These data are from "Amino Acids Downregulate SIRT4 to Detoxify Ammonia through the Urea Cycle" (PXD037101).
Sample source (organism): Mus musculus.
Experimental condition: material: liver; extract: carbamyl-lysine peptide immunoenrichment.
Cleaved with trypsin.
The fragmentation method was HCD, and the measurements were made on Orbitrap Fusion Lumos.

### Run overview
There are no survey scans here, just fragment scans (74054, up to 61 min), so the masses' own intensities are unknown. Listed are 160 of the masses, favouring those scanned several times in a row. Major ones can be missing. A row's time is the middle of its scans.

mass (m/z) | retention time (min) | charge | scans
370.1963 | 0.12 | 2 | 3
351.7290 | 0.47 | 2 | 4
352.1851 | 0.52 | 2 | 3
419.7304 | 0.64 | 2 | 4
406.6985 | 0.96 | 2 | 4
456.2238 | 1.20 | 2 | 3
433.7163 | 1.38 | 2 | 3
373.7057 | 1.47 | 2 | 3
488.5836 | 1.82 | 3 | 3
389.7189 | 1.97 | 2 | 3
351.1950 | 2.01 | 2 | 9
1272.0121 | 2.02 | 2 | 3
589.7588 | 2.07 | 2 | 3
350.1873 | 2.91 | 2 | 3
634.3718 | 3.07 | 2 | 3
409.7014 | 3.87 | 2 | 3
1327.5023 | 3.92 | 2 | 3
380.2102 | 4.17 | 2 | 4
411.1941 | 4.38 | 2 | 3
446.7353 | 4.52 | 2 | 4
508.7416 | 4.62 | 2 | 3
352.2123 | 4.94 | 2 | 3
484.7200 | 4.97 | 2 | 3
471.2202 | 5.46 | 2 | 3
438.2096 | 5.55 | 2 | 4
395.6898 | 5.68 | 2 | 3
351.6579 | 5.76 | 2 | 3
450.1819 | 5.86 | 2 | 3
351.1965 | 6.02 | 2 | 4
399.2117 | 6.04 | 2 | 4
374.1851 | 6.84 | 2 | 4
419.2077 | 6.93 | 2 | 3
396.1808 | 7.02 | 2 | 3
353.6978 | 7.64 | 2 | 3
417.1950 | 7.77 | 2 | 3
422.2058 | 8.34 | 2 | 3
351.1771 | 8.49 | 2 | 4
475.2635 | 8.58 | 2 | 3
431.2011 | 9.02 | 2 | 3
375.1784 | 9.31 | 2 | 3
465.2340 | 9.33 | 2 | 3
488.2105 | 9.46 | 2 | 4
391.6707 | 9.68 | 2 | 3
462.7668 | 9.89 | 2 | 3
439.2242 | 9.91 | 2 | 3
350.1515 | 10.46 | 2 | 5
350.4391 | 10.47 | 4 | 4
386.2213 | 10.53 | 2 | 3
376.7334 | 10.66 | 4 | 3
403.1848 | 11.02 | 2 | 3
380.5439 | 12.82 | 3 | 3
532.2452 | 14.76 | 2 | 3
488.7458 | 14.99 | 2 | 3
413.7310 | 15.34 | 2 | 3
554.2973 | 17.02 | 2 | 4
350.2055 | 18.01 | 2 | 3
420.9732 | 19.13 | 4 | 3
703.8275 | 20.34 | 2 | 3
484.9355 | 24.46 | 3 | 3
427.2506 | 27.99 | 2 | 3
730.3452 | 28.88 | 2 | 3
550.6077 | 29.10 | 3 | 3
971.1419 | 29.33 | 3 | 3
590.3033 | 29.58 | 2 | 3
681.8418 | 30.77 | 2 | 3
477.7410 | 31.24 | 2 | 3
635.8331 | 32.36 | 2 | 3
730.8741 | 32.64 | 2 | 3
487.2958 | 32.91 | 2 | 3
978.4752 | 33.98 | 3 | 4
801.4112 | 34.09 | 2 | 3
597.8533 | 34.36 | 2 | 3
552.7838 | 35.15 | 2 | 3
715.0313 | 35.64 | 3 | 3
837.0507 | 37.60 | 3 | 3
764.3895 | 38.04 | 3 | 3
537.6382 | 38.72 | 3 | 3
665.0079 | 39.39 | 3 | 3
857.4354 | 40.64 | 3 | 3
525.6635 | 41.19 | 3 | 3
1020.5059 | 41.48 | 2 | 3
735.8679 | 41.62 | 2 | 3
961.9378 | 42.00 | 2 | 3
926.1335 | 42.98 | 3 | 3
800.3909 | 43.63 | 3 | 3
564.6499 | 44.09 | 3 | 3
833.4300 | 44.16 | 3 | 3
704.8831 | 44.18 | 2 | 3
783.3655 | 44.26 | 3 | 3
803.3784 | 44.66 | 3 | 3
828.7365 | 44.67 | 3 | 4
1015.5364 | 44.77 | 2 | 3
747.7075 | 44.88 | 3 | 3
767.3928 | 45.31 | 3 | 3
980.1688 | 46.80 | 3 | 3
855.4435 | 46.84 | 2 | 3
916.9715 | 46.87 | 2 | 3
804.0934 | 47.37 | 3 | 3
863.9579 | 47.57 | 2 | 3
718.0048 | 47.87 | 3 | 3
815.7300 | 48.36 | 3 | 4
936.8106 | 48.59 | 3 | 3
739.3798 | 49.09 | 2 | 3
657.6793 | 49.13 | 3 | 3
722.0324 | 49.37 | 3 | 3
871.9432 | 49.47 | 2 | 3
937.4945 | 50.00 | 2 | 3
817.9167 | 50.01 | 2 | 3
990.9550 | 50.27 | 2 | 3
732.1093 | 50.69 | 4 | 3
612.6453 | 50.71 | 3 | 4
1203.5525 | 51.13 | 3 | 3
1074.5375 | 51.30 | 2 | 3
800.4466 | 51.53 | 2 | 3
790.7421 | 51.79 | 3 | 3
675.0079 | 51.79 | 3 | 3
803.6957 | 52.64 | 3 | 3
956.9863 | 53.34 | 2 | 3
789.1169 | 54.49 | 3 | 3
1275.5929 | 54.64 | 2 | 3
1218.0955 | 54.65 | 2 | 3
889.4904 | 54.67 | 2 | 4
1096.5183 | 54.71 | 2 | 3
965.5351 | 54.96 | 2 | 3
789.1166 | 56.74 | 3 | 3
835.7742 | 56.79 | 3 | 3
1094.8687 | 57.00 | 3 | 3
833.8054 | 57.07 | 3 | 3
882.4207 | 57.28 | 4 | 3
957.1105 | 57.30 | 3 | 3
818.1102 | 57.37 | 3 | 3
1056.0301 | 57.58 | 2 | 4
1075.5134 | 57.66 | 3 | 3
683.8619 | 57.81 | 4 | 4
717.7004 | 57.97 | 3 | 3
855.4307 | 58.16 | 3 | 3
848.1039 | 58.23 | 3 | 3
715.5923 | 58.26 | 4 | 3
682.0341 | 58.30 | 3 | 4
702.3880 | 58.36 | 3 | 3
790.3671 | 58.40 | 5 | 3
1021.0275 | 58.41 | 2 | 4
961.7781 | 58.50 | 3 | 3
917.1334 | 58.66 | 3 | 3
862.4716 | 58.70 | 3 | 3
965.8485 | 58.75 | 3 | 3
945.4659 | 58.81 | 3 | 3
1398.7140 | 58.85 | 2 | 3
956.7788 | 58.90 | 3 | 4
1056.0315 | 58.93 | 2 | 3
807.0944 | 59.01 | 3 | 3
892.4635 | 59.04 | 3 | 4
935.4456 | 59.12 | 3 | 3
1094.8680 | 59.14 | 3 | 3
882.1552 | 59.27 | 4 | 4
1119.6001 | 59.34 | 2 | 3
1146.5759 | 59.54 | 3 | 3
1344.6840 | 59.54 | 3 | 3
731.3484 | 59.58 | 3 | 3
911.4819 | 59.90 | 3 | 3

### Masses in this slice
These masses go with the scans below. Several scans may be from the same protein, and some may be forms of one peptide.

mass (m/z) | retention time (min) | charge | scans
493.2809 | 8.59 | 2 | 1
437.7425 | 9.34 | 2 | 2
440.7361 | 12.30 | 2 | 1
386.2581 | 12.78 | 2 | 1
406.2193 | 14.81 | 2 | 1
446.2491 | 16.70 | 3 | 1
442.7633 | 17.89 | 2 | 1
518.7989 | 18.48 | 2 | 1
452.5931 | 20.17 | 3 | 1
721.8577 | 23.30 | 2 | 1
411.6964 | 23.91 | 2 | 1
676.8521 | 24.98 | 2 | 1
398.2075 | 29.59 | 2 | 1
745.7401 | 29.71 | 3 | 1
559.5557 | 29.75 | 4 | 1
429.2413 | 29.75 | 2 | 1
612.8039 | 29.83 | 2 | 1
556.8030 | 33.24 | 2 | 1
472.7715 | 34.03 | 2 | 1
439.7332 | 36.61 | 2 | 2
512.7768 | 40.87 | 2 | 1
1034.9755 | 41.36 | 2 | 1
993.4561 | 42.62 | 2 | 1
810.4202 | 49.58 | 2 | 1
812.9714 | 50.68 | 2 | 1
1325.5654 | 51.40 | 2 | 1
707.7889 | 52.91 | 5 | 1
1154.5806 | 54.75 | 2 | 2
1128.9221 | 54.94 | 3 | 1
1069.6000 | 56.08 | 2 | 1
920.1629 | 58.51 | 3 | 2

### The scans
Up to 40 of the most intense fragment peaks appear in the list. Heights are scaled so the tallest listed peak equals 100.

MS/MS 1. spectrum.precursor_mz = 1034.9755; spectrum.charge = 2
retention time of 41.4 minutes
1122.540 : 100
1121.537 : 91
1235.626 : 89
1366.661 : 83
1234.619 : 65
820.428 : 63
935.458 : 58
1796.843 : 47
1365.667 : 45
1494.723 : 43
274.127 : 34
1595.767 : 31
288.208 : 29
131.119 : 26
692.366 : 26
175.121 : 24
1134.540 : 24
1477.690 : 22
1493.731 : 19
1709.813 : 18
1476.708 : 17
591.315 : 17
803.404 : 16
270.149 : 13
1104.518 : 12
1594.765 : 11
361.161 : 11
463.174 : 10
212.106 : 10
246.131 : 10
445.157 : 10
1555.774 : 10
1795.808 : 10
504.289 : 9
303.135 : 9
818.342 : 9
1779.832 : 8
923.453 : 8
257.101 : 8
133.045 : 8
Call: LC[Carbamidomethyl]SNTQMLWDQTSSEIR (near certain)
From: Retinol dehydrogenase 16 (Rdh16, O54909)
Peak assignments:
m/z 175.121: y1 +R
m/z 288.208: y2 +I
m/z 504.289: y4 +SE
m/z 591.315: y5 +S
m/z 692.366: y6 +T
m/z 820.428: y7 +Q
m/z 935.458: y8 +D
m/z 1121.537: y9 +W
m/z 1234.619: y10 +L
m/z 1365.667: y11 +M
m/z 1493.731: y12 +Q
m/z 1594.765: y13 +T
m/z 274.127: b2 +LC[Carbamidomethyl]
m/z 361.161: b3 +S
m/z 1134.540: b9
m/z 803.404: y7-NH3
m/z 1104.518: y9-NH3
m/z 1476.708: y12-NH3
m/z 818.342: b7-NH3
m/z 246.131: a2
m/z 303.135: internal-SNT
m/z 133.045: imm(C(cam))
m/z 1122.540: y9 iso1
m/z 1235.626: y10 iso1

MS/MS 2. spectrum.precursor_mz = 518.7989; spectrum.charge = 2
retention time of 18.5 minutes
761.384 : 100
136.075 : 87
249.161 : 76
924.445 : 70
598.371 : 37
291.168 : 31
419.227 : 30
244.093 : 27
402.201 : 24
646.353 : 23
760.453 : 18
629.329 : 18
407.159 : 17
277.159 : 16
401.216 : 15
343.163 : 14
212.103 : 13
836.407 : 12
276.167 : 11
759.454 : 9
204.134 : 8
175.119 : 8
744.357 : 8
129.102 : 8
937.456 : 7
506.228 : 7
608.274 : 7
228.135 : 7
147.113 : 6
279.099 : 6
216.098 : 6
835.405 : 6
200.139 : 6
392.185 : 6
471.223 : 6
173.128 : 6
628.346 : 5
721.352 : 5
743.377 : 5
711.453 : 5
Call: NPNIPKPTR (very likely)
From: Carnitine O-palmitoyltransferase 1, liver isoform (Cpt1a, P97742)
Peak assignments:
m/z 175.119: y1 +R
m/z 276.167: y2 +T
m/z 598.371: y5 +PKP
m/z 711.453: y6 +I
m/z 212.103: b2 +NP
Likely co-fragmented peptide: IYDQVQSGK/2 at m/z 519.27, with y1 147.113, y2 204.134, y3 291.168, b3 392.185, y4 419.227, y6 646.353, y7 761.384, y8 924.445

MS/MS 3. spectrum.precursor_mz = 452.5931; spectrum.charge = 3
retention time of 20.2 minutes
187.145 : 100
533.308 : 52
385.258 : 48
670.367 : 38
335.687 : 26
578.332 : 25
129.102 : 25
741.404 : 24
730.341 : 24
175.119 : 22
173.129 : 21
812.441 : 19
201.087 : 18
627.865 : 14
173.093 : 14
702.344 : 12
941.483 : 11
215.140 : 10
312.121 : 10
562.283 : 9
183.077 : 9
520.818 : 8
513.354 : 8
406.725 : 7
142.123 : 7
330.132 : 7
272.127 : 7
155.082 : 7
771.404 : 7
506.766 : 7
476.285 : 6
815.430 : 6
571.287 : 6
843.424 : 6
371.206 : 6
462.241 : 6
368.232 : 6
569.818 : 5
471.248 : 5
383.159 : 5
Call: TVDREELKPIR (near certain)
From: Carnitine O-palmitoyltransferase 1, liver isoform (Cpt1a, P97742)
Peak assignments:
m/z 175.119: y1 +R
m/z 385.258: y3 +PI
m/z 513.354: y4 +K
m/z 520.818: y8++
m/z 578.332: y9++ +D
m/z 627.865: y10++ +V
m/z 730.341: b6
m/z 843.424: b7 +L
m/z 368.232: y3-NH3
m/z 569.818: y9-NH3++
m/z 173.129: a2
m/z 702.344: a6
m/z 815.430: a7
m/z 371.206: internal-VDR

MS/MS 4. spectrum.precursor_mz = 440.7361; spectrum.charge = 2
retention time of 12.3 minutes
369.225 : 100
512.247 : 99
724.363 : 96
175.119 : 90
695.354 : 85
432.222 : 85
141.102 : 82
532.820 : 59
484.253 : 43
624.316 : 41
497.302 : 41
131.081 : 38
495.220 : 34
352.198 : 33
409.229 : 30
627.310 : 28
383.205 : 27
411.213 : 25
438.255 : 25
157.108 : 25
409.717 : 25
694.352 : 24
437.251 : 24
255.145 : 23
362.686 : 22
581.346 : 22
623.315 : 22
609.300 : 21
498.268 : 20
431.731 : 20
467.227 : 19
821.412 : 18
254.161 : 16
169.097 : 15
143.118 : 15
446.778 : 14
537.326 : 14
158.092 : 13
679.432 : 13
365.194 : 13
Call: RPEEPPR (near certain)
From: Murinoglobulin-1 (Mug1, P28665)
Peak assignments:
m/z 175.119: y1 +R
m/z 369.225: y3 +PP
m/z 498.268: y4 +E
m/z 627.310: y5 +E
m/z 724.363: y6 +P
m/z 362.686: y6++
m/z 254.161: b2 +RP
m/z 383.205: b3 +E
m/z 512.247: b4 +E
m/z 609.300: b5 +P
m/z 157.108: y1-H2O
m/z 158.092: y1-NH3
m/z 255.145: y2-NH3
m/z 352.198: y3-NH3
m/z 365.194: b3-H2O
m/z 495.220: b4-NH3
m/z 484.253: a4
m/z 431.731: p-H2O++
m/z 432.222: p-NH3++

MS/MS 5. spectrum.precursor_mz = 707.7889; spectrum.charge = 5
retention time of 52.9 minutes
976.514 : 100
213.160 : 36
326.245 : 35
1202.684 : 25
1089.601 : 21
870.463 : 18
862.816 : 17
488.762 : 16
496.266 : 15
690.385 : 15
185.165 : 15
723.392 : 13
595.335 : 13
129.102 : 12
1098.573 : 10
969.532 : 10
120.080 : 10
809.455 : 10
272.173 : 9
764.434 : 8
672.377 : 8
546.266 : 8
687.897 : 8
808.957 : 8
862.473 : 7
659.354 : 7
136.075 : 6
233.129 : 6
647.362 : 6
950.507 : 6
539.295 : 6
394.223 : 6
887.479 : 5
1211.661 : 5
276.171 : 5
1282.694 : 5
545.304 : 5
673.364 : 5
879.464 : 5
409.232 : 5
Call: FKVDLSPYPTISHINK[Carbamidomethyl]ELLALEVFQVSHPR (long shot) or FKVDLSPYPTISH[Carbamidomethyl]INKELLALEVFQVSHPR (long shot)
Positional isomers that this scan does not fully resolve.
From: Maleylacetoacetate isomerase (Gstz1, Q9WVL0), if the peptide is right
Peak assignments (first sequence):
m/z 272.173: y2 +PR
m/z 409.232: y3 +H
m/z 496.266: y4 +S
m/z 595.335: y5 +V
m/z 723.392: y6 +Q
m/z 870.463: y7 +F
m/z 969.532: y8 +V
m/z 1098.573: y9 +E
m/z 1211.661: y10 +L
m/z 1282.694: y11 +A
m/z 862.473: y22+++
m/z 276.171: b2 +FK
m/z 690.385: b6
m/z 394.223: b7++ +P
m/z 950.507: b8 +Y
m/z 672.377: b6-H2O
m/z 673.364: b6-NH3
m/z 120.080: imm(F)
m/z 136.075: imm(Y)

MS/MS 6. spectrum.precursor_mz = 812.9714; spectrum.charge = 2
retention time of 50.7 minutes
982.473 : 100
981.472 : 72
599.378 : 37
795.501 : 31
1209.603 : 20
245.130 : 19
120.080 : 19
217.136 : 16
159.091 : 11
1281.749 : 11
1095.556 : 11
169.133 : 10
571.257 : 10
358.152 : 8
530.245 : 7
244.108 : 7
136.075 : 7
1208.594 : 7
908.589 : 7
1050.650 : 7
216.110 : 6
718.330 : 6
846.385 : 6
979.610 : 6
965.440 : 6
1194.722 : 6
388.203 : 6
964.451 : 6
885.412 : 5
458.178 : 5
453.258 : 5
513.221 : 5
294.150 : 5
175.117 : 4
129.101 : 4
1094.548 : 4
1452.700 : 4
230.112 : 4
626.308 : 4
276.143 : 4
Call: LMVSGSAALPVPLLEK (near certain)
From: Malonate--CoA ligase ACSF3, mitochondrial (Acsf3, Q3URE1)
Peak assignments:
m/z 599.378: y5
m/z 795.501: y7 +PV
m/z 908.589: y8 +L
m/z 979.610: y9 +A
m/z 1050.650: y10 +A
m/z 1194.722: y12 +GS
m/z 1281.749: y13 +S
m/z 245.130: b2 +LM
m/z 129.101: y1-H2O
m/z 217.136: a2
m/z 230.112: internal-SAA

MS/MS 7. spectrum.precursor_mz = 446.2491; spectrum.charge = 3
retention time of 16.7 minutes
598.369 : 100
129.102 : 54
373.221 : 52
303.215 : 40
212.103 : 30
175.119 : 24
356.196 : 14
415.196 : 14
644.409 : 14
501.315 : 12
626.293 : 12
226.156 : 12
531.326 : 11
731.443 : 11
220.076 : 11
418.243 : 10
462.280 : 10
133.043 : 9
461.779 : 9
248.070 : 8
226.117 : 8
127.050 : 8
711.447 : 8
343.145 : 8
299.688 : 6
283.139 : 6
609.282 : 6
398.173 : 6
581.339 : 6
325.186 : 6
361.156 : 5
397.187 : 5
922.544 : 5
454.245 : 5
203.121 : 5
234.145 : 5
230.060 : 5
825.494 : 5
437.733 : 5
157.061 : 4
Against scan 2, this peptide measures about 300.14 Da heavier. Recurring here: scan 2's y1, y5 and y6.
Call: GDKNPNIPKPTR (near certain)
From: Carnitine O-palmitoyltransferase 1, liver isoform (Cpt1a, P97742)
Peak assignments:
m/z 175.119: y1 +R
m/z 373.221: y3 +PT
m/z 501.315: y4 +K
m/z 598.369: y5 +P
m/z 299.688: y5++
m/z 711.447: y6 +I
m/z 825.494: y7 +N
m/z 922.544: y8 +P
m/z 461.779: y8++
m/z 415.196: b4
m/z 626.293: b6 +PN
m/z 356.196: y3-NH3
m/z 581.339: y5-NH3
m/z 283.139: b3-H2O
m/z 397.187: b4-H2O
m/z 398.173: b4-NH3
m/z 212.103: internal-NP
m/z 226.156: internal-PK
m/z 325.186: internal-PNI
m/z 454.245: internal-KNPN
m/z 462.280: y8++ iso1

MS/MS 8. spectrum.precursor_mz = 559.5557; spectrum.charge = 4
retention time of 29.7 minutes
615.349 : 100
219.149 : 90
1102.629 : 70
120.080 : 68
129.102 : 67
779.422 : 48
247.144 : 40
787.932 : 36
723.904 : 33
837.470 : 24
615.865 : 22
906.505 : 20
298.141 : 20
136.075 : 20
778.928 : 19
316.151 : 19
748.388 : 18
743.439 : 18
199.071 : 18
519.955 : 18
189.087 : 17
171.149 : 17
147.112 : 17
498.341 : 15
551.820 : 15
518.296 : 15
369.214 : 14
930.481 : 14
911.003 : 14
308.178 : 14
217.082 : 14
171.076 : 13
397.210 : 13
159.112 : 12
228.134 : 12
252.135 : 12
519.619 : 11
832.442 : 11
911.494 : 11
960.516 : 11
Call: ESVVFVQTDKPVYKPGQSVK (near certain)
From: Murinoglobulin-1 (Mug1, P28665) (or a close relative)
Peak assignments:
m/z 147.112: y1 +K
m/z 518.296: y5
m/z 615.349: y6 +P
m/z 308.178: y6++
m/z 743.439: y7 +K
m/z 906.505: y8 +Y
m/z 1102.629: y10 +PV
m/z 551.820: y10++
m/z 615.865: y11++ +K
m/z 723.904: y13++ +TD
m/z 787.932: y14++ +Q
m/z 837.470: y15++ +V
m/z 911.003: y16++ +F
m/z 217.082: b2 +ES
m/z 316.151: b3 +V
m/z 129.102: y1-H2O
m/z 778.928: y14-H2O++
m/z 779.422: y14-NH3++
m/z 199.071: b2-H2O
m/z 298.141: b3-H2O
m/z 397.210: b4-H2O
m/z 189.087: a2
m/z 219.149: internal-VF-CO
m/z 228.134: internal-VQ
m/z 247.144: internal-VF
m/z 120.080: imm(F)
m/z 136.075: imm(Y)

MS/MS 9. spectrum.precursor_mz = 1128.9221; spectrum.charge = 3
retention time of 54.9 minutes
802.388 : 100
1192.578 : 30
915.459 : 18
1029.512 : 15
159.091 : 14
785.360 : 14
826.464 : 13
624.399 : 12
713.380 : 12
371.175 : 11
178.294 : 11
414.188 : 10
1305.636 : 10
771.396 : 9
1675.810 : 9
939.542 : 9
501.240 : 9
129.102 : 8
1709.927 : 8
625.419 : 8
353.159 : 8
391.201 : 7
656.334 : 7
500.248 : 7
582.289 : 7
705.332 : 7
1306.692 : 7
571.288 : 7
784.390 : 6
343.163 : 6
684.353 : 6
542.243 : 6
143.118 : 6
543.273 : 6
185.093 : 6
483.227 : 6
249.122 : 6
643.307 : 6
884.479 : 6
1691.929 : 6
Call: AVDQSVLLLKPESELSPSWIYNLPGMQQNK (very likely)
From: Murinoglobulin-1 (Mug1, P28665)
Peak assignments:
m/z 705.332: y6
m/z 802.388: y7 +P
m/z 915.459: y8 +L
m/z 1029.512: y9 +N
m/z 1192.578: y10 +Y
m/z 1305.636: y11 +I
m/z 1675.810: y14 +PSW
m/z 501.240: b5
m/z 713.380: b7 +VL
m/z 826.464: b8 +L
m/z 939.542: b9 +L
m/z 1709.927: b16
m/z 129.102: y1-H2O
m/z 500.248: y4-NH3
m/z 785.360: y7-NH3
m/z 483.227: b5-H2O
m/z 582.289: b6-H2O
m/z 1691.929: b16-H2O
m/z 143.118: a2
m/z 185.093: internal-SP
m/z 159.091: imm(W)

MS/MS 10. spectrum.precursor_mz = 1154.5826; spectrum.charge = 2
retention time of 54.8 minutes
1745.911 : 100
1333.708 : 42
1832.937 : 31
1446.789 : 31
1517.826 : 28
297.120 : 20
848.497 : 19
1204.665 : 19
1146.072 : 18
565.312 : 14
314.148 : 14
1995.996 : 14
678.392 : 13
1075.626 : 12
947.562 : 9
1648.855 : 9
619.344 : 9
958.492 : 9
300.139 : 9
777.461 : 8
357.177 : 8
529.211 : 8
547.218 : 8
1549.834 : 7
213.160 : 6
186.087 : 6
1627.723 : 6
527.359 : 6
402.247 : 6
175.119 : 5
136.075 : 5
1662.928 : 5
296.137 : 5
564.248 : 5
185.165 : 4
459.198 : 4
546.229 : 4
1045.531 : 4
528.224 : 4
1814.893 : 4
Call: none found

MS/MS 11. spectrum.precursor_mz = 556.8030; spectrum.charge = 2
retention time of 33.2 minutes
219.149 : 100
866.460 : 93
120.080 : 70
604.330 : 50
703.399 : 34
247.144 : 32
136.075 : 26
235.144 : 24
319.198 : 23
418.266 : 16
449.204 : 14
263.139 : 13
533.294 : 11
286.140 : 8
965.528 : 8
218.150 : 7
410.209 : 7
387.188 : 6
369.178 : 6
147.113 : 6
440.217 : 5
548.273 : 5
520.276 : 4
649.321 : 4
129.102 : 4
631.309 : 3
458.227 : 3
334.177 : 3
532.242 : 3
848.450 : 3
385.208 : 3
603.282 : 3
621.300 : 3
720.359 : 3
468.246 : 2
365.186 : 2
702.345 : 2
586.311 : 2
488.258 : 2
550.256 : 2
Call: FVYVADVTAK (near certain)
From: Serum paraoxonase/lactonase 3 (Pon3, Q62087)
Peak assignments:
m/z 147.113: y1 +K
m/z 218.150: y2 +A
m/z 319.198: y3 +T
m/z 418.266: y4 +V
m/z 533.294: y5 +D
m/z 604.330: y6 +A
m/z 703.399: y7 +V
m/z 866.460: y8 +Y
m/z 965.528: y9 +V
m/z 247.144: b2 +FV
m/z 410.209: b3 +Y
m/z 129.102: y1-H2O
m/z 848.450: y8-H2O
m/z 219.149: a2
m/z 235.144: internal-VY-CO
m/z 263.139: internal-VY
m/z 286.140: internal-VAD
m/z 334.177: internal-YVA
m/z 385.208: internal-VADV
m/z 387.188: internal-ADVT
m/z 449.204: internal-YVAD
m/z 120.080: imm(F)
m/z 136.075: imm(Y)

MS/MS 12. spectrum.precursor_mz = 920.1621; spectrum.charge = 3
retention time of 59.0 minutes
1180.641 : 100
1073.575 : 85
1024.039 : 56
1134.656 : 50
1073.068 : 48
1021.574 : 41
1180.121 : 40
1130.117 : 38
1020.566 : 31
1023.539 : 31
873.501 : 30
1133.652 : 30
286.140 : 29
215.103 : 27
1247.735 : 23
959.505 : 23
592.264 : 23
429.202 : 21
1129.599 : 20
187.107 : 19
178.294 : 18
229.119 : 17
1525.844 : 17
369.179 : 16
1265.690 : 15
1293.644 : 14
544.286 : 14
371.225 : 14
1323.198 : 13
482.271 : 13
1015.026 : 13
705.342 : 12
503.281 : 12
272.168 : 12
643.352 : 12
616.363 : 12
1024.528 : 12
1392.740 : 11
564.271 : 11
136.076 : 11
Call: IDGITIVQ[Deamidated]SLAIMEYLEETRPIPR (very likely)
From: Maleylacetoacetate isomerase (Gstz1, Q9WVL0)
Peak assignments:
m/z 272.168: y2 +PR
m/z 959.505: y16++
m/z 1024.039: y17++ +Q[Deamidated]
m/z 1073.575: y18++ +V
m/z 1130.117: y19++ +I
m/z 1180.641: y20++ +T
m/z 1265.690: y22++ +GI
m/z 1323.198: y23++ +D
m/z 229.119: b2 +ID
m/z 286.140: b3 +G
m/z 1015.026: y17-H2O++
m/z 136.076: imm(Y)

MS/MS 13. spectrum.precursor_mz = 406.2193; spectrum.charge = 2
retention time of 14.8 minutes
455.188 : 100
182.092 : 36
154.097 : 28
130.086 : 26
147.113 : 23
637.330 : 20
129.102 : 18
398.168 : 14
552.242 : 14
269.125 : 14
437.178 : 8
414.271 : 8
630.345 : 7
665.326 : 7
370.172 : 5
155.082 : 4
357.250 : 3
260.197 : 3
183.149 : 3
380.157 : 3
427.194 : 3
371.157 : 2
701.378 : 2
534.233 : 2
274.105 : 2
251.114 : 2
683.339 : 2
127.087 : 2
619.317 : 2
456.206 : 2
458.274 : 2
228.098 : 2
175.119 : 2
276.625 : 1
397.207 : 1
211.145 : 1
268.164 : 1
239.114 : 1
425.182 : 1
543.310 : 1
Call: ENNPPLK (toss-up)
From: Sororin (Cdca5, Q9CPY3), if the peptide is right
Peak assignments:
m/z 147.113: y1 +K
m/z 260.197: y2 +L
m/z 357.250: y3 +P
m/z 455.188: b4
m/z 552.242: b5 +P
m/z 665.326: b6 +L
m/z 129.102: y1-H2O
m/z 130.086: y1-NH3
m/z 437.178: b4-H2O
m/z 534.233: b5-H2O
m/z 427.194: a4
m/z 637.330: a6
m/z 183.149: internal-PL-CO
m/z 211.145: internal-PL

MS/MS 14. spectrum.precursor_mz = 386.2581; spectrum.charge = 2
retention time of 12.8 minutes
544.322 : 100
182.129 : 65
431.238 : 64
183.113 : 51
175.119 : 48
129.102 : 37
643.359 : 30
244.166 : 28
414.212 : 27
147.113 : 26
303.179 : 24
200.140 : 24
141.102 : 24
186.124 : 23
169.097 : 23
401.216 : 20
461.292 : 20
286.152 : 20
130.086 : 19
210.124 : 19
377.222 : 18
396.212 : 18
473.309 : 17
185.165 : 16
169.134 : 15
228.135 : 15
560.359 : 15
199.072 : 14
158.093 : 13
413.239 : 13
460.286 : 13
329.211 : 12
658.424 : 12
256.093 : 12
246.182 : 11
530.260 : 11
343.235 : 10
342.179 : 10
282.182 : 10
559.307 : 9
Call: KGIIGGVK (likely)
From: Phosphorylase b kinase regulatory subunit beta (Phkb, Q7TSH2), if the peptide is right
Peak assignments:
m/z 147.113: y1 +K
m/z 246.182: y2 +V
m/z 473.309: y5 +IGG
m/z 186.124: b2 +KG
m/z 129.102: y1-H2O
m/z 130.086: y1-NH3
m/z 169.097: b2-NH3
m/z 282.182: b3-NH3

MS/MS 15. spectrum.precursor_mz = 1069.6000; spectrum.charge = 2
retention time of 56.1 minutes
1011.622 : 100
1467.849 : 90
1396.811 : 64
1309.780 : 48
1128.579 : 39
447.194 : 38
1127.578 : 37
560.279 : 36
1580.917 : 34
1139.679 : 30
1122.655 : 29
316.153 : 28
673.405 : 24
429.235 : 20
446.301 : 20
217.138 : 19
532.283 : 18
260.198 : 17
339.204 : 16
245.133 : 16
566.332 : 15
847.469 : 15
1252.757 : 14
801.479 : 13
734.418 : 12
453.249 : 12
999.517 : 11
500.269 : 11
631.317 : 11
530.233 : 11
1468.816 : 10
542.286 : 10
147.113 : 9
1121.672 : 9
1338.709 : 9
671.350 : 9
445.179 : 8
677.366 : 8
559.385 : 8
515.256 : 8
Call: M[Oxidation]ISD[Dehydrated]LIASGIQPLQNLSVLK (toss-up) or M[Oxidation]IS[Dehydrated]DLIASGIQPLQNLSVLK (toss-up)
Positional isomers that this scan does not fully resolve.
From: Maleylacetoacetate isomerase (Gstz1, Q9WVL0)
Peak assignments (first sequence):
m/z 147.113: y1 +K
m/z 260.198: y2 +L
m/z 446.301: y4 +SV
m/z 559.385: y5 +L
m/z 801.479: y7 +QN
m/z 1011.622: y9 +PL
m/z 1139.679: y10 +Q
m/z 1252.757: y11 +I
m/z 1309.780: y12 +G
m/z 1396.811: y13 +S
m/z 1467.849: y14 +A
m/z 734.418: y14++
m/z 1580.917: y15 +I
m/z 445.179: b4
m/z 671.350: b6 +LI
m/z 999.517: b10
m/z 1127.578: b11 +Q
m/z 1121.672: y10-H2O
m/z 1122.655: y10-NH3
m/z 339.204: internal-IQP
m/z 453.249: internal-PLQN
m/z 566.332: internal-PLQNL
m/z 1128.579: b11 iso1

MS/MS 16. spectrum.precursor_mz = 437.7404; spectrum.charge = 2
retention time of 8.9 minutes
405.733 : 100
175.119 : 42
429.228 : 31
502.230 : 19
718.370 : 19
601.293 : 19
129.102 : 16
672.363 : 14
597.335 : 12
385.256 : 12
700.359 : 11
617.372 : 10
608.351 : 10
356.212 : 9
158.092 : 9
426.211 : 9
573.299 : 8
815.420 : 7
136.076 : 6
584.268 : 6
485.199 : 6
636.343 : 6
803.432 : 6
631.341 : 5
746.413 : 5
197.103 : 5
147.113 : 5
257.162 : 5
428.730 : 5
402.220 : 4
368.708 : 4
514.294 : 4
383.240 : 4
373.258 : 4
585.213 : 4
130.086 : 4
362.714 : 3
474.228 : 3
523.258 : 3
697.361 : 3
Call: RSEEVVR (near certain)
From: Tax1-binding protein 3 (Tax1bp3, Q9DBG9)
Peak assignments:
m/z 175.119: y1 +R
m/z 373.258: y3 +VV
m/z 631.341: y5 +EE
m/z 718.370: y6 +S
m/z 502.230: b4
m/z 601.293: b5 +V
m/z 700.359: b6 +V
m/z 158.092: y1-NH3
m/z 257.162: y2-NH3
m/z 485.199: b4-NH3
m/z 584.268: b5-NH3
m/z 474.228: a4
m/z 573.299: a5
m/z 672.363: a6
m/z 428.730: p-H2O++
m/z 429.228: p-NH3++

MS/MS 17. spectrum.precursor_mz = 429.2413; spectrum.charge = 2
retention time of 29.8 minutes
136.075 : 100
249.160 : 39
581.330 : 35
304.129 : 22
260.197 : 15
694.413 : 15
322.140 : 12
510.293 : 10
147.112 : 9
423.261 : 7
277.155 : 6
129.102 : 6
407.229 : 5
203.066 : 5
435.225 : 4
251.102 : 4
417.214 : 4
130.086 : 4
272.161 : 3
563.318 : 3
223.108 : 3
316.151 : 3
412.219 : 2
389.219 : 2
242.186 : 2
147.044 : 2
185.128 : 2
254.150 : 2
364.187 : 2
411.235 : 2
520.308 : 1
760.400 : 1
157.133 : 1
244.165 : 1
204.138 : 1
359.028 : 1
Call: YLASYLK (near certain)
From: Retinol dehydrogenase 16 (Rdh16, O54909)
Peak assignments:
m/z 147.112: y1 +K
m/z 260.197: y2 +L
m/z 423.261: y3 +Y
m/z 510.293: y4 +S
m/z 581.330: y5 +A
m/z 694.413: y6 +L
m/z 277.155: b2 +YL
m/z 435.225: b4 +AS
m/z 129.102: y1-H2O
m/z 130.086: y1-NH3
m/z 242.186: y2-H2O
m/z 563.318: y5-H2O
m/z 417.214: b4-H2O
m/z 249.160: a2
m/z 407.229: a4
m/z 157.133: internal-LA-CO
m/z 185.128: internal-LA
m/z 223.108: internal-SY-CO
m/z 251.102: internal-SY
m/z 254.150: internal-LAS-H2O
m/z 272.161: internal-LAS
m/z 304.129: internal-ASY-H2O
m/z 322.140: internal-ASY
m/z 364.187: internal-SYL
m/z 136.075: imm(Y)

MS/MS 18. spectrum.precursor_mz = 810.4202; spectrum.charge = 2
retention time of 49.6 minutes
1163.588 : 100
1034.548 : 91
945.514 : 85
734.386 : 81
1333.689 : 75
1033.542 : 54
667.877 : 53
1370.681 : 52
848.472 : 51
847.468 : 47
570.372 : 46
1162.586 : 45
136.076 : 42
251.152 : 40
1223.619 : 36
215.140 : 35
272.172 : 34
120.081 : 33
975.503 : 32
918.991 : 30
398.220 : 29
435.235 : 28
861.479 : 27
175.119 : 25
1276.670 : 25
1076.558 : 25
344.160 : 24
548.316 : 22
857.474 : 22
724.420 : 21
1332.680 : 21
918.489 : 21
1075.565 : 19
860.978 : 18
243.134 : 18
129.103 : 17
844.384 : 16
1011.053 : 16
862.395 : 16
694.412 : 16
Call: TGQGLEWIGEIYPR selected as M+1 (very likely)
Peak assignments:
m/z 175.119: y1 +R
m/z 272.172: y2 +P
m/z 435.235: y3 +Y
m/z 548.316: y4 +I
m/z 734.386: y6 +GE
m/z 847.468: y7 +I
m/z 1033.542: y8 +W
m/z 1162.586: y9 +E
m/z 1332.680: y11 +GL
m/z 344.160: b4
m/z 136.076: imm(Y)
m/z 848.472: y7 iso1
m/z 1034.548: y8 iso1
m/z 1163.588: y9 iso1
m/z 1333.689: y11 iso1

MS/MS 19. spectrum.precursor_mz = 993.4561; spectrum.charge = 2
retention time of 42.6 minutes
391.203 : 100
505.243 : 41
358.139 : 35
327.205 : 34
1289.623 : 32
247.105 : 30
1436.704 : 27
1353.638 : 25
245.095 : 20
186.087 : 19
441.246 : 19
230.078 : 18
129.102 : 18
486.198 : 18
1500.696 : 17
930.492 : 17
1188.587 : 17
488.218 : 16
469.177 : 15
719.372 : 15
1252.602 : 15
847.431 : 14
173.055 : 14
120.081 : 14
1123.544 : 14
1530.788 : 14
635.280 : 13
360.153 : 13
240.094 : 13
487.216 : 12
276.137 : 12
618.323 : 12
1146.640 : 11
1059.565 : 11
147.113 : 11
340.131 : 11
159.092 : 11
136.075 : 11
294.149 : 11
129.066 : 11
Call: DGGQQFTEEFQTLNPM[Oxidation]K (very likely)
From: Maleylacetoacetate isomerase (Gstz1, Q9WVL0)
Peak assignments:
m/z 147.113: y1 +K
m/z 294.149: y2 +M[Oxidation]
m/z 391.203: y3 +P
m/z 505.243: y4 +N
m/z 618.323: y5 +L
m/z 719.372: y6 +T
m/z 847.431: y7 +Q
m/z 1123.544: y9 +EF
m/z 1252.602: y10 +E
m/z 1353.638: y11 +T
m/z 1500.696: y12 +F
m/z 173.055: b2 +DG
m/z 230.078: b3 +G
m/z 358.139: b4 +Q
m/z 486.198: b5 +Q
m/z 129.102: y1-H2O
m/z 276.137: y2-H2O
m/z 327.205: y3-CH4SO
m/z 441.246: y4-CH4SO
m/z 488.218: y4-NH3
m/z 1188.587: y10-CH4SO
m/z 1436.704: y12-CH4SO
m/z 340.131: b4-H2O
m/z 469.177: b5-NH3
m/z 186.087: internal-GQ
m/z 245.095: internal-PM[Oxidation]
m/z 120.081: imm(F)

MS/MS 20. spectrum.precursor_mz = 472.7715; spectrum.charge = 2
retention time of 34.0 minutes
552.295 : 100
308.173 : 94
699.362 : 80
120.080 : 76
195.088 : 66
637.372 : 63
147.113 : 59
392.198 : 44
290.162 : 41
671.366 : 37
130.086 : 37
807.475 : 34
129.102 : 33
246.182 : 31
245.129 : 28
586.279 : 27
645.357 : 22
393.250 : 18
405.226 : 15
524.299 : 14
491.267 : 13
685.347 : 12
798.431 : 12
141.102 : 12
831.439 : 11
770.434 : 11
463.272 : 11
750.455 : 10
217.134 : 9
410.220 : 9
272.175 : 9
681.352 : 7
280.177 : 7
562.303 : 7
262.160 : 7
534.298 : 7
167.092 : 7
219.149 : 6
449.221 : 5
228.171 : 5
Call: HGIPFFVK (near certain)
From: Murinoglobulin-1 (Mug1, P28665) (or a close relative)
Peak assignments:
m/z 147.113: y1 +K
m/z 246.182: y2 +V
m/z 393.250: y3 +F
m/z 637.372: y5 +PF
m/z 750.455: y6 +I
m/z 807.475: y7 +G
m/z 195.088: b2 +HG
m/z 308.173: b3 +I
m/z 405.226: b4 +P
m/z 552.295: b5 +F
m/z 699.362: b6 +F
m/z 798.431: b7 +V
m/z 129.102: y1-H2O
m/z 130.086: y1-NH3
m/z 228.171: y2-H2O
m/z 290.162: b3-H2O
m/z 681.352: b6-H2O
m/z 167.092: a2
m/z 280.177: a3
m/z 524.299: a5
m/z 671.366: a6
m/z 770.434: a7
m/z 217.134: internal-PF-CO
m/z 245.129: internal-PF
m/z 392.198: internal-PFF
m/z 491.267: internal-PFFV
m/z 120.080: imm(F)

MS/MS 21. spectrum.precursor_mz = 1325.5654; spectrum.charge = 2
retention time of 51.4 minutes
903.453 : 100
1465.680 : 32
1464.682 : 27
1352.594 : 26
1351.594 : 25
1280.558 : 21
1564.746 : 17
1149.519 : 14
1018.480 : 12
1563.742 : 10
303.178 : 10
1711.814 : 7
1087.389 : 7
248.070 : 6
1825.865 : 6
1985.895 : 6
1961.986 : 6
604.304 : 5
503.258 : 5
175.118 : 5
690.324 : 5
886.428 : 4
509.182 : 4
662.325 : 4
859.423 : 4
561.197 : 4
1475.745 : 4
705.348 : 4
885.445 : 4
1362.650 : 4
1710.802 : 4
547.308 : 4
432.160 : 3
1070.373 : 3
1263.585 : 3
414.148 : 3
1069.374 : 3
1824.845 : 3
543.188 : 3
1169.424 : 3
Call: SC[Carbamidomethyl]TTESC[Carbamidomethyl]NFVLAMMDPTTTAEQR (near certain)
From: Carnitine O-palmitoyltransferase 1, liver isoform (Cpt1a, P97742)
Peak assignments:
m/z 175.118: y1 +R
m/z 303.178: y2 +Q
m/z 503.258: y4 +AE
m/z 604.304: y5 +T
m/z 705.348: y6 +T
m/z 903.453: y8 +PT
m/z 1018.480: y9 +D
m/z 1149.519: y10 +M
m/z 1280.558: y11 +M
m/z 1351.594: y12 +A
m/z 1464.682: y13 +L
m/z 1563.742: y14 +V
m/z 1710.802: y15 +F
m/z 1824.845: y16 +N
m/z 248.070: b2 +SC[Carbamidomethyl]
m/z 1087.389: b9
m/z 885.445: y8-H2O
m/z 886.428: y8-NH3
m/z 432.160: b4-H2O
m/z 561.197: b5-H2O
m/z 1069.374: b9-H2O
m/z 1169.424: b10-NH3
m/z 509.182: internal-SC[Carbamidomethyl]NF
m/z 1070.373: b9-H2O iso1
m/z 1352.594: y12 iso1
m/z 1465.680: y13 iso1
m/z 1564.746: y14 iso1

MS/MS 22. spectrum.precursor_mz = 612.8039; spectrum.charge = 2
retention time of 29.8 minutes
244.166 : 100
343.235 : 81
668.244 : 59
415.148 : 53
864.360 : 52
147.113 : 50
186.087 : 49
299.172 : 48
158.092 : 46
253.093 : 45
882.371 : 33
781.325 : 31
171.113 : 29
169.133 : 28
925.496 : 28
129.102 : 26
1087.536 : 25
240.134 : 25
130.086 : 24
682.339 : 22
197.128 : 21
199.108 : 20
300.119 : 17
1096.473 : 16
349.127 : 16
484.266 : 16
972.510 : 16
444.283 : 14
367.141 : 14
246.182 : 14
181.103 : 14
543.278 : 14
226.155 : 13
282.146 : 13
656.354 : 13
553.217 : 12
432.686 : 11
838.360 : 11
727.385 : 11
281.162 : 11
Call: HDNWDLTPVK (near certain)
From: Serum paraoxonase/lactonase 3 (Pon3, Q62087)
Peak assignments:
m/z 147.113: y1 +K
m/z 246.182: y2 +V
m/z 343.235: y3 +P
m/z 444.283: y4 +T
m/z 972.510: y8
m/z 1087.536: y9 +D
m/z 253.093: b2 +HD
m/z 367.141: b3 +N
m/z 553.217: b4 +W
m/z 668.244: b5 +D
m/z 781.325: b6 +L
m/z 882.371: b7 +T
m/z 129.102: y1-H2O
m/z 130.086: y1-NH3
m/z 349.127: b3-H2O
m/z 864.360: b7-H2O
m/z 432.686: b7-H2O++
m/z 169.133: internal-PV-CO
m/z 171.113: internal-TP-CO
m/z 197.128: internal-PV
m/z 199.108: internal-TP

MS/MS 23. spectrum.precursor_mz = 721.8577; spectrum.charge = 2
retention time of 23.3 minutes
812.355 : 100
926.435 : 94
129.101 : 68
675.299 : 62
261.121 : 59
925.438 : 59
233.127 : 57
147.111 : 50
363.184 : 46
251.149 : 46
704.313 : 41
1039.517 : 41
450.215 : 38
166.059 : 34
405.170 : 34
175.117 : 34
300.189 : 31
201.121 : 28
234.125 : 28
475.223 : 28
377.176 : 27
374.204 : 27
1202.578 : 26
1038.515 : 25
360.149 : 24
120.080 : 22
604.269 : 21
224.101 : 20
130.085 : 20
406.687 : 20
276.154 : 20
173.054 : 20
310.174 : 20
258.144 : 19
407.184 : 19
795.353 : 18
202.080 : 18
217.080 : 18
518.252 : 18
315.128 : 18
Call: GSPYIIHAEGNER (near certain)
From: Malonate--CoA ligase ACSF3, mitochondrial (Acsf3, Q3URE1)
Peak assignments:
m/z 175.117: y1 +R
m/z 475.223: y4 +GNE
m/z 604.269: y5 +E
m/z 675.299: y6 +A
m/z 812.355: y7 +H
m/z 406.687: y7++
m/z 925.438: y8 +I
m/z 1038.515: y9 +I
m/z 405.170: b4
m/z 518.252: b5 +I
m/z 795.353: y7-NH3
m/z 224.101: b3-H2O
m/z 377.176: a4
m/z 374.204: internal-PYI

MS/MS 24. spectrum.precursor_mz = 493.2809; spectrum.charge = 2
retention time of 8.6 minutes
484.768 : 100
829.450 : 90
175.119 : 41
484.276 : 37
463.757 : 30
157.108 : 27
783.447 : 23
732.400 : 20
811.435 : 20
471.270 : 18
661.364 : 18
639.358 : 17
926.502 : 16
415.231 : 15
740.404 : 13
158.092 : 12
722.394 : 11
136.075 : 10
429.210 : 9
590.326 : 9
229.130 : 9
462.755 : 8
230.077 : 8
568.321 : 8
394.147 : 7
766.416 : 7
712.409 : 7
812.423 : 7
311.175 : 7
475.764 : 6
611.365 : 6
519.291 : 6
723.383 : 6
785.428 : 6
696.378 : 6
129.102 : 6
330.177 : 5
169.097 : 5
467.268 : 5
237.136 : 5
Call: RPAAATATAR (near certain)
From: Microtubule-associated protein 4 (Map4, P27546)
Peak assignments:
m/z 175.119: y1 +R
m/z 519.291: y5
m/z 590.326: y6 +A
m/z 661.364: y7 +A
m/z 732.400: y8 +A
m/z 829.450: y9 +P
m/z 415.231: y9++
m/z 467.268: b5
m/z 568.321: b6 +T
m/z 639.358: b7 +A
m/z 740.404: b8 +T
m/z 811.435: b9 +A
m/z 157.108: y1-H2O
m/z 158.092: y1-NH3
m/z 229.130: y2-NH3
m/z 330.177: y3-NH3
m/z 812.423: y9-NH3
m/z 237.136: b2-NH3
m/z 311.175: b7-H2O++
m/z 722.394: b8-H2O
m/z 723.383: b8-NH3
m/z 611.365: a7
m/z 712.409: a8
m/z 783.447: a9
m/z 484.276: p-H2O++
m/z 484.768: p-NH3++
m/z 169.097: internal-PA

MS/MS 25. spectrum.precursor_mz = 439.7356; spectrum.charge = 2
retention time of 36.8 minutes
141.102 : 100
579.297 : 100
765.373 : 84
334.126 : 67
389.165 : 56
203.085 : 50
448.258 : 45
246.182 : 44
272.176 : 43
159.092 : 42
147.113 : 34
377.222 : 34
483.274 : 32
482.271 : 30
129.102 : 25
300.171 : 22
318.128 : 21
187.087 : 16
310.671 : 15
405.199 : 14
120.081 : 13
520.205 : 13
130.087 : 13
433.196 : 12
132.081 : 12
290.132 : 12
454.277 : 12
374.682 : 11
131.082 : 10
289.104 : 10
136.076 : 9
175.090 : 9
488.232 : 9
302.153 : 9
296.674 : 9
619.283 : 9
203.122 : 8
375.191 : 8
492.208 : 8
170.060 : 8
Call: IWMAMVK (near certain)
From: Carnitine O-palmitoyltransferase 1, liver isoform (Cpt1a, P97742)
Peak assignments:
m/z 147.113: y1 +K
m/z 246.182: y2 +V
m/z 377.222: y3 +M
m/z 448.258: y4 +A
m/z 579.297: y5 +M
m/z 765.373: y6 +W
m/z 300.171: b2 +IW
m/z 129.102: y1-H2O
m/z 130.087: y1-NH3
m/z 374.682: y6-NH3++
m/z 272.176: a2
m/z 175.090: internal-MA-CO
m/z 203.085: internal-MA
m/z 290.132: internal-WM-CO
m/z 302.153: internal-AMV
m/z 318.128: internal-WM
m/z 334.126: internal-MAM
m/z 389.165: internal-WMA
m/z 433.196: internal-MAMV
m/z 520.205: internal-WMAM
m/z 159.092: imm(W)

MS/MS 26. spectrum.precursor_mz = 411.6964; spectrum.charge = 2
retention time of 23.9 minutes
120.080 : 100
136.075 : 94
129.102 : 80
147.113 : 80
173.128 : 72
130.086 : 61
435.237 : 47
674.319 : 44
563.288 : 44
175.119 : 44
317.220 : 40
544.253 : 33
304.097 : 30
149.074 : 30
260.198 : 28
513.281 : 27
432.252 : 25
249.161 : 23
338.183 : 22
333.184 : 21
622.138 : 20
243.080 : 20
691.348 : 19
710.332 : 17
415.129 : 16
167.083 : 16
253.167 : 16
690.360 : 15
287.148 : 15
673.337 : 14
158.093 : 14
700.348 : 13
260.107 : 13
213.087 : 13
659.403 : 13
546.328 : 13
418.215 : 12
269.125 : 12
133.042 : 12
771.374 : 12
Call: MQMDGLK (near certain)
From: Solute carrier family 25 member 45 (Slc25a45, Q8CFJ7)
Peak assignments:
m/z 147.113: y1 +K
m/z 260.198: y2 +L
m/z 317.220: y3 +G
m/z 432.252: y4 +D
m/z 563.288: y5 +M
m/z 691.348: y6 +Q
m/z 260.107: b2 +MQ
m/z 129.102: y1-H2O
m/z 130.086: y1-NH3
m/z 673.337: y6-H2O
m/z 674.319: y6-NH3
m/z 243.080: b2-NH3
m/z 304.097: internal-MDG

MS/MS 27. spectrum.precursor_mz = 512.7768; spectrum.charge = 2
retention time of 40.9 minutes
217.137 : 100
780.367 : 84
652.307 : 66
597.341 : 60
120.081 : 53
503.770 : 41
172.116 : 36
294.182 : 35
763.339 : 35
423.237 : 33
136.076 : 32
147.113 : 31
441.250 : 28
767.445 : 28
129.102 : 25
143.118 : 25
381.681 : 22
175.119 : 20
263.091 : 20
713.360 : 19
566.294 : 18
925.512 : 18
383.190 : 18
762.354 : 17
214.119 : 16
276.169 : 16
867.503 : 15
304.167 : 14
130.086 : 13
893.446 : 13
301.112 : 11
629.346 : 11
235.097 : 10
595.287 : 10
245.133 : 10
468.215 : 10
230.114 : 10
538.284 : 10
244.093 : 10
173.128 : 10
Call: QEGIGVFFK (near certain)
From: Solute carrier family 25 member 45 (Slc25a45, Q8CFJ7)
Peak assignments:
m/z 147.113: y1 +K
m/z 294.182: y2 +F
m/z 441.250: y3 +F
m/z 597.341: y5 +GV
m/z 767.445: y7 +GI
m/z 129.102: y1-H2O
m/z 130.086: y1-NH3
m/z 276.169: y2-H2O
m/z 423.237: y3-H2O
m/z 566.294: b6-H2O
m/z 713.360: b7-H2O
m/z 230.114: a2
m/z 503.770: p-H2O++
m/z 304.167: internal-GVF
m/z 120.081: imm(F)

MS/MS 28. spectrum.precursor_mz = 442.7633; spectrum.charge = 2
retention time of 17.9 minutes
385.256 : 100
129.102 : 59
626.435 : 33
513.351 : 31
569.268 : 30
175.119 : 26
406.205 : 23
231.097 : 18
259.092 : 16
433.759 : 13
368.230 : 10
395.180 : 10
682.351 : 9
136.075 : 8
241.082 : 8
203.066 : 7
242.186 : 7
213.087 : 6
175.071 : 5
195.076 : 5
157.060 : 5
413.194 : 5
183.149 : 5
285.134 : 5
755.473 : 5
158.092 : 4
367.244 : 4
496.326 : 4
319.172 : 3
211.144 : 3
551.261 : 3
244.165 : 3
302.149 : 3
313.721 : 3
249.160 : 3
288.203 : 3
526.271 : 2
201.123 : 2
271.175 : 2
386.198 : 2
Relative to scan 3, this peptide measures about 471.25 Da lighter. Recurring here: that scan's y1, y3 and y4. Shifted by that mass: that scan's b6 to 259.092 (b2 here).
Call: EELKPIR (near certain)
From: Carnitine O-palmitoyltransferase 1, liver isoform (Cpt1a, P97742)
Peak assignments:
m/z 175.119: y1 +R
m/z 288.203: y2 +I
m/z 385.256: y3 +P
m/z 513.351: y4 +K
m/z 626.435: y5 +L
m/z 313.721: y5++
m/z 755.473: y6 +E
m/z 259.092: b2 +EE
m/z 158.092: y1-NH3
m/z 271.175: y2-NH3
m/z 367.244: y3-H2O
m/z 368.230: y3-NH3
m/z 496.326: y4-NH3
m/z 241.082: b2-H2O
m/z 231.097: a2
m/z 433.759: p-H2O++
m/z 183.149: internal-PI-CO
m/z 211.144: internal-PI
m/z 242.186: internal-LK

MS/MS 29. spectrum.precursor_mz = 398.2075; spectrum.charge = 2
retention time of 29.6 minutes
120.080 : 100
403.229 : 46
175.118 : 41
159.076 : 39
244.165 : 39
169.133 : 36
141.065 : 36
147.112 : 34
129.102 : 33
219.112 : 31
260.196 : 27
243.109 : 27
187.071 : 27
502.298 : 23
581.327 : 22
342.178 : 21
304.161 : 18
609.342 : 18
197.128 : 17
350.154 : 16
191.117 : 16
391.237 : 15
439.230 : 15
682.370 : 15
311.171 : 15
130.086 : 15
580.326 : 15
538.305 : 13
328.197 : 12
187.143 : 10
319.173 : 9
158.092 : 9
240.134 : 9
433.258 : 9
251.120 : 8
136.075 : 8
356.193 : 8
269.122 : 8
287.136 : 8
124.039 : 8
Call: GEAFMLK (near certain)
From: Murinoglobulin-1 (Mug1, P28665) (or a close relative)
Peak assignments:
m/z 147.112: y1 +K
m/z 260.196: y2 +L
m/z 391.237: y3 +M
m/z 538.305: y4 +F
m/z 609.342: y5 +A
m/z 187.071: b2 +GE
m/z 129.102: y1-H2O
m/z 130.086: y1-NH3
m/z 159.076: a2
m/z 350.154: internal-AFM
m/z 120.080: imm(F)

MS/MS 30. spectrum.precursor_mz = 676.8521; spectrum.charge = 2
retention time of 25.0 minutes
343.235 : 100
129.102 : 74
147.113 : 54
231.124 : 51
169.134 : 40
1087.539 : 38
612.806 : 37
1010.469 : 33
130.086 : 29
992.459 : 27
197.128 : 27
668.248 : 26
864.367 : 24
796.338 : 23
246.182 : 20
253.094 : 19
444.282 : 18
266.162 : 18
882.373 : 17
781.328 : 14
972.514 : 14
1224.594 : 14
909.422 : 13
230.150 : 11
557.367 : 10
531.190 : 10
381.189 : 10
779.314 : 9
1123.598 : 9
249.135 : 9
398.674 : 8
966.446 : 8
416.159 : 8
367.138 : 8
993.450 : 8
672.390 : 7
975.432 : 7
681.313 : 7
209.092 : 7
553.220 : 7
Relative to scan 22, this peptide measures about 128.10 Da heavier. The peaks in common include that scan's y1, y2, y3, y4, y8 and y9. Moved by the same mass: scan 22's b2 to 381.189 (b3 here), b4 to 681.313 (b5 here), b5 to 796.338 (b6 here), b6 to 909.422 (b7 here), b7 to 1010.469 (b8 here).
Call: KHDNWDLTPVK (near certain)
From: Serum paraoxonase/lactonase 3 (Pon3, Q62087)
Peak assignments:
m/z 147.113: y1 +K
m/z 246.182: y2 +V
m/z 343.235: y3 +P
m/z 444.282: y4 +T
m/z 557.367: y5 +L
m/z 672.390: y6 +D
m/z 972.514: y8 +NW
m/z 1087.539: y9 +D
m/z 1224.594: y10 +H
m/z 612.806: y10++
m/z 266.162: b2 +KH
m/z 381.189: b3 +D
m/z 681.313: b5 +NW
m/z 796.338: b6 +D
m/z 398.674: b6++
m/z 909.422: b7 +L
m/z 1010.469: b8 +T
m/z 129.102: y1-H2O
m/z 130.086: y1-NH3
m/z 249.135: b2-NH3
m/z 779.314: b6-NH3
m/z 992.459: b8-H2O
m/z 993.450: b8-NH3
m/z 169.134: internal-PV-CO
m/z 197.128: internal-PV
m/z 253.094: internal-HD
m/z 367.138: internal-HDN
m/z 416.159: internal-DNW

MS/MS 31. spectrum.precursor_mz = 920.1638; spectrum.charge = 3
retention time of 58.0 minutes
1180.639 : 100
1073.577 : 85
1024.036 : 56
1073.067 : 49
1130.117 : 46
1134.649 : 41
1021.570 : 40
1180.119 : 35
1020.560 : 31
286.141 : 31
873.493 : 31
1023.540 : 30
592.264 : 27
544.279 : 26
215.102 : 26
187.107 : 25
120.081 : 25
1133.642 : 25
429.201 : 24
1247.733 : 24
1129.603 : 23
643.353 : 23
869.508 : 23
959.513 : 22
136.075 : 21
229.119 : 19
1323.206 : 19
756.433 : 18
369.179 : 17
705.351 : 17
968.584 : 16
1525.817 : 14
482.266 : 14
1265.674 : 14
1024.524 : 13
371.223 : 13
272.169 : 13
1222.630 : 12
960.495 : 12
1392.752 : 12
Call: none found

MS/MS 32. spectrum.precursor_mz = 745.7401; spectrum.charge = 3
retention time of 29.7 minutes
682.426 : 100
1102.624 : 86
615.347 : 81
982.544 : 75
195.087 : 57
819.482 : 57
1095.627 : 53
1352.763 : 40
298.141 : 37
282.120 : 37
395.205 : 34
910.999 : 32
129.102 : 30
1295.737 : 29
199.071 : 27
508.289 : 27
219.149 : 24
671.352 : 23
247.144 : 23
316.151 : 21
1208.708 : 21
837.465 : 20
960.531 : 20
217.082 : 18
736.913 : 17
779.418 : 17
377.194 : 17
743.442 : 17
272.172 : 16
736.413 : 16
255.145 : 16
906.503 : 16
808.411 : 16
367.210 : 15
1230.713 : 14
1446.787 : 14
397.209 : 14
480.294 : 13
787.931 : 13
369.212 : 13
Same neutral mass as scan 8, in a different charge state and at about the same time. The peaks in common include scan 8's b3, y6, y7, y8, y10, y14++, y15++ and y16++.
Call: ESVVFVQTDKPVYKPGQSVK (near certain)
From: Murinoglobulin-1 (Mug1, P28665) (or a close relative)
Peak assignments:
m/z 615.347: y6
m/z 743.442: y7 +K
m/z 906.503: y8 +Y
m/z 1102.624: y10 +PV
m/z 1230.713: y11 +K
m/z 1446.787: y13 +TD
m/z 787.931: y14++ +Q
m/z 837.465: y15++ +V
m/z 910.999: y16++ +F
m/z 960.531: y17++ +V
m/z 217.082: b2 +ES
m/z 316.151: b3 +V
m/z 129.102: y1-H2O
m/z 779.418: y14-NH3++
m/z 199.071: b2-H2O
m/z 298.141: b3-H2O
m/z 397.209: b4-H2O

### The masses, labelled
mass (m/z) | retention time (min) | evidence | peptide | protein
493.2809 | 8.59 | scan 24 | RPAAATATAR | Map4
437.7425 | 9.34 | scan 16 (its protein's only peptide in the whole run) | RSEEVVR | Tax1bp3 (rests on one peptide)
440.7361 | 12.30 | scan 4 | RPEEPPR | Mug1
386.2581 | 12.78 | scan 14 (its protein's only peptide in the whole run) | KGIIGGVK (uncertain) | Phkb, if the peptide is right (rests on one peptide)
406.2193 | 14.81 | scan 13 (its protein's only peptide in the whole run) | ENNPPLK (only a guess) | Cdca5, if the peptide is right (rests on one peptide)
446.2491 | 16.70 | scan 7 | GDKNPNIPKPTR | Cpt1a
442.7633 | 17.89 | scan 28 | EELKPIR | Cpt1a
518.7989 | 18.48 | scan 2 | NPNIPKPTR | Cpt1a
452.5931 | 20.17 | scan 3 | TVDREELKPIR | Cpt1a
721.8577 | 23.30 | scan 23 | GSPYIIHAEGNER | Acsf3
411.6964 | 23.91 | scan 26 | MQMDGLK | Slc25a45
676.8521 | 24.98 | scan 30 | KHDNWDLTPVK | Pon3
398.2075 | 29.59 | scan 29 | GEAFMLK | Mug1 (or a close relative)
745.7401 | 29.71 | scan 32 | ESVVFVQTDKPVYKPGQSVK | Mug1 (or a close relative)
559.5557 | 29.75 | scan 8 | ESVVFVQTDKPVYKPGQSVK | Mug1 (or a close relative)
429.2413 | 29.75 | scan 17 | YLASYLK | Rdh16
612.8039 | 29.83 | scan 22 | HDNWDLTPVK | Pon3
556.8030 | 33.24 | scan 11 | FVYVADVTAK | Pon3
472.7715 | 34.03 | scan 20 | HGIPFFVK | Mug1 (or a close relative)
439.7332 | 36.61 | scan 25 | IWMAMVK | Cpt1a
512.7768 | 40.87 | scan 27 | QEGIGVFFK | Slc25a45
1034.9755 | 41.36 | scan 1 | LC[Carbamidomethyl]SNTQMLWDQTSSEIR | Rdh16
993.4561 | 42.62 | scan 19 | DGGQQFTEEFQTLNPM[Oxidation]K | Gstz1
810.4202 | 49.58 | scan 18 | TGQGLEWIGEIYPR selected as M+1 | -
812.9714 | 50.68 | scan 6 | LMVSGSAALPVPLLEK | Acsf3
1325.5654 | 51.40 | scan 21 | SC[Carbamidomethyl]TTESC[Carbamidomethyl]NFVLAMMDPTTTAEQR | Cpt1a
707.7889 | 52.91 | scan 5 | FKVDLSPYPTISHINK[Carbamidomethyl]ELLALEVFQVSHPR (only a guess) | Gstz1, if the peptide is right
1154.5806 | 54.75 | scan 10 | unassigned | -
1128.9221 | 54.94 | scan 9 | AVDQSVLLLKPESELSPSWIYNLPGMQQNK | Mug1
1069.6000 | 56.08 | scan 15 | M[Oxidation]ISD[Dehydrated]LIASGIQPLQNLSVLK (site uncertain) | Gstz1
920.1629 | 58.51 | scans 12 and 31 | IDGITIVQ[Deamidated]SLAIMEYLEETRPIPR | Gstz1

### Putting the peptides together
- Scans 1 and 17: 2 peptides of Retinol dehydrogenase 16 (Rdh16, O54909). These scans cover residues 219-235 and 242-248 of its 317 residues.
- Scans 2, 3, 7, 21, 25 and 28: 6 peptides of Carnitine O-palmitoyltransferase 1, liver isoform (Cpt1a, P97742). These scans cover residues 149-155, 285-295, 506-517 and 607-629 of its 773 residues.
- Scans 4, 8, 9, 20, 29 and 32: 5 peptides of Murinoglobulin-1 (Mug1, P28665). These scans cover residues 126-145, 351-358, 591-620, 714-720 and 807-813 of its 1476 residues. 3 of the peptides could also come from a close relative.
- Scans 6 and 23: 2 peptides of Malonate--CoA ligase ACSF3, mitochondrial (Acsf3, Q3URE1). These scans cover residues 327-342 and 396-408 of its 583 residues.
- Scans 11, 22 and 30: 3 peptides of Serum paraoxonase/lactonase 3 (Pon3, Q62087). These scans cover residues 233-242 and 249-259 of its 354 residues.
- Scans 12, 15 and 19: 3 peptides of Maleylacetoacetate isomerase (Gstz1, Q9WVL0). These scans cover residues 41-57, 64-87 and 101-120 of its 216 residues. Scan 5 may belong here too.
- Scans 26 and 27: 2 peptides of Solute carrier family 25 member 45 (Slc25a45, Q8CFJ7). These scans cover residues 229-235 and 252-260 of its 288 residues.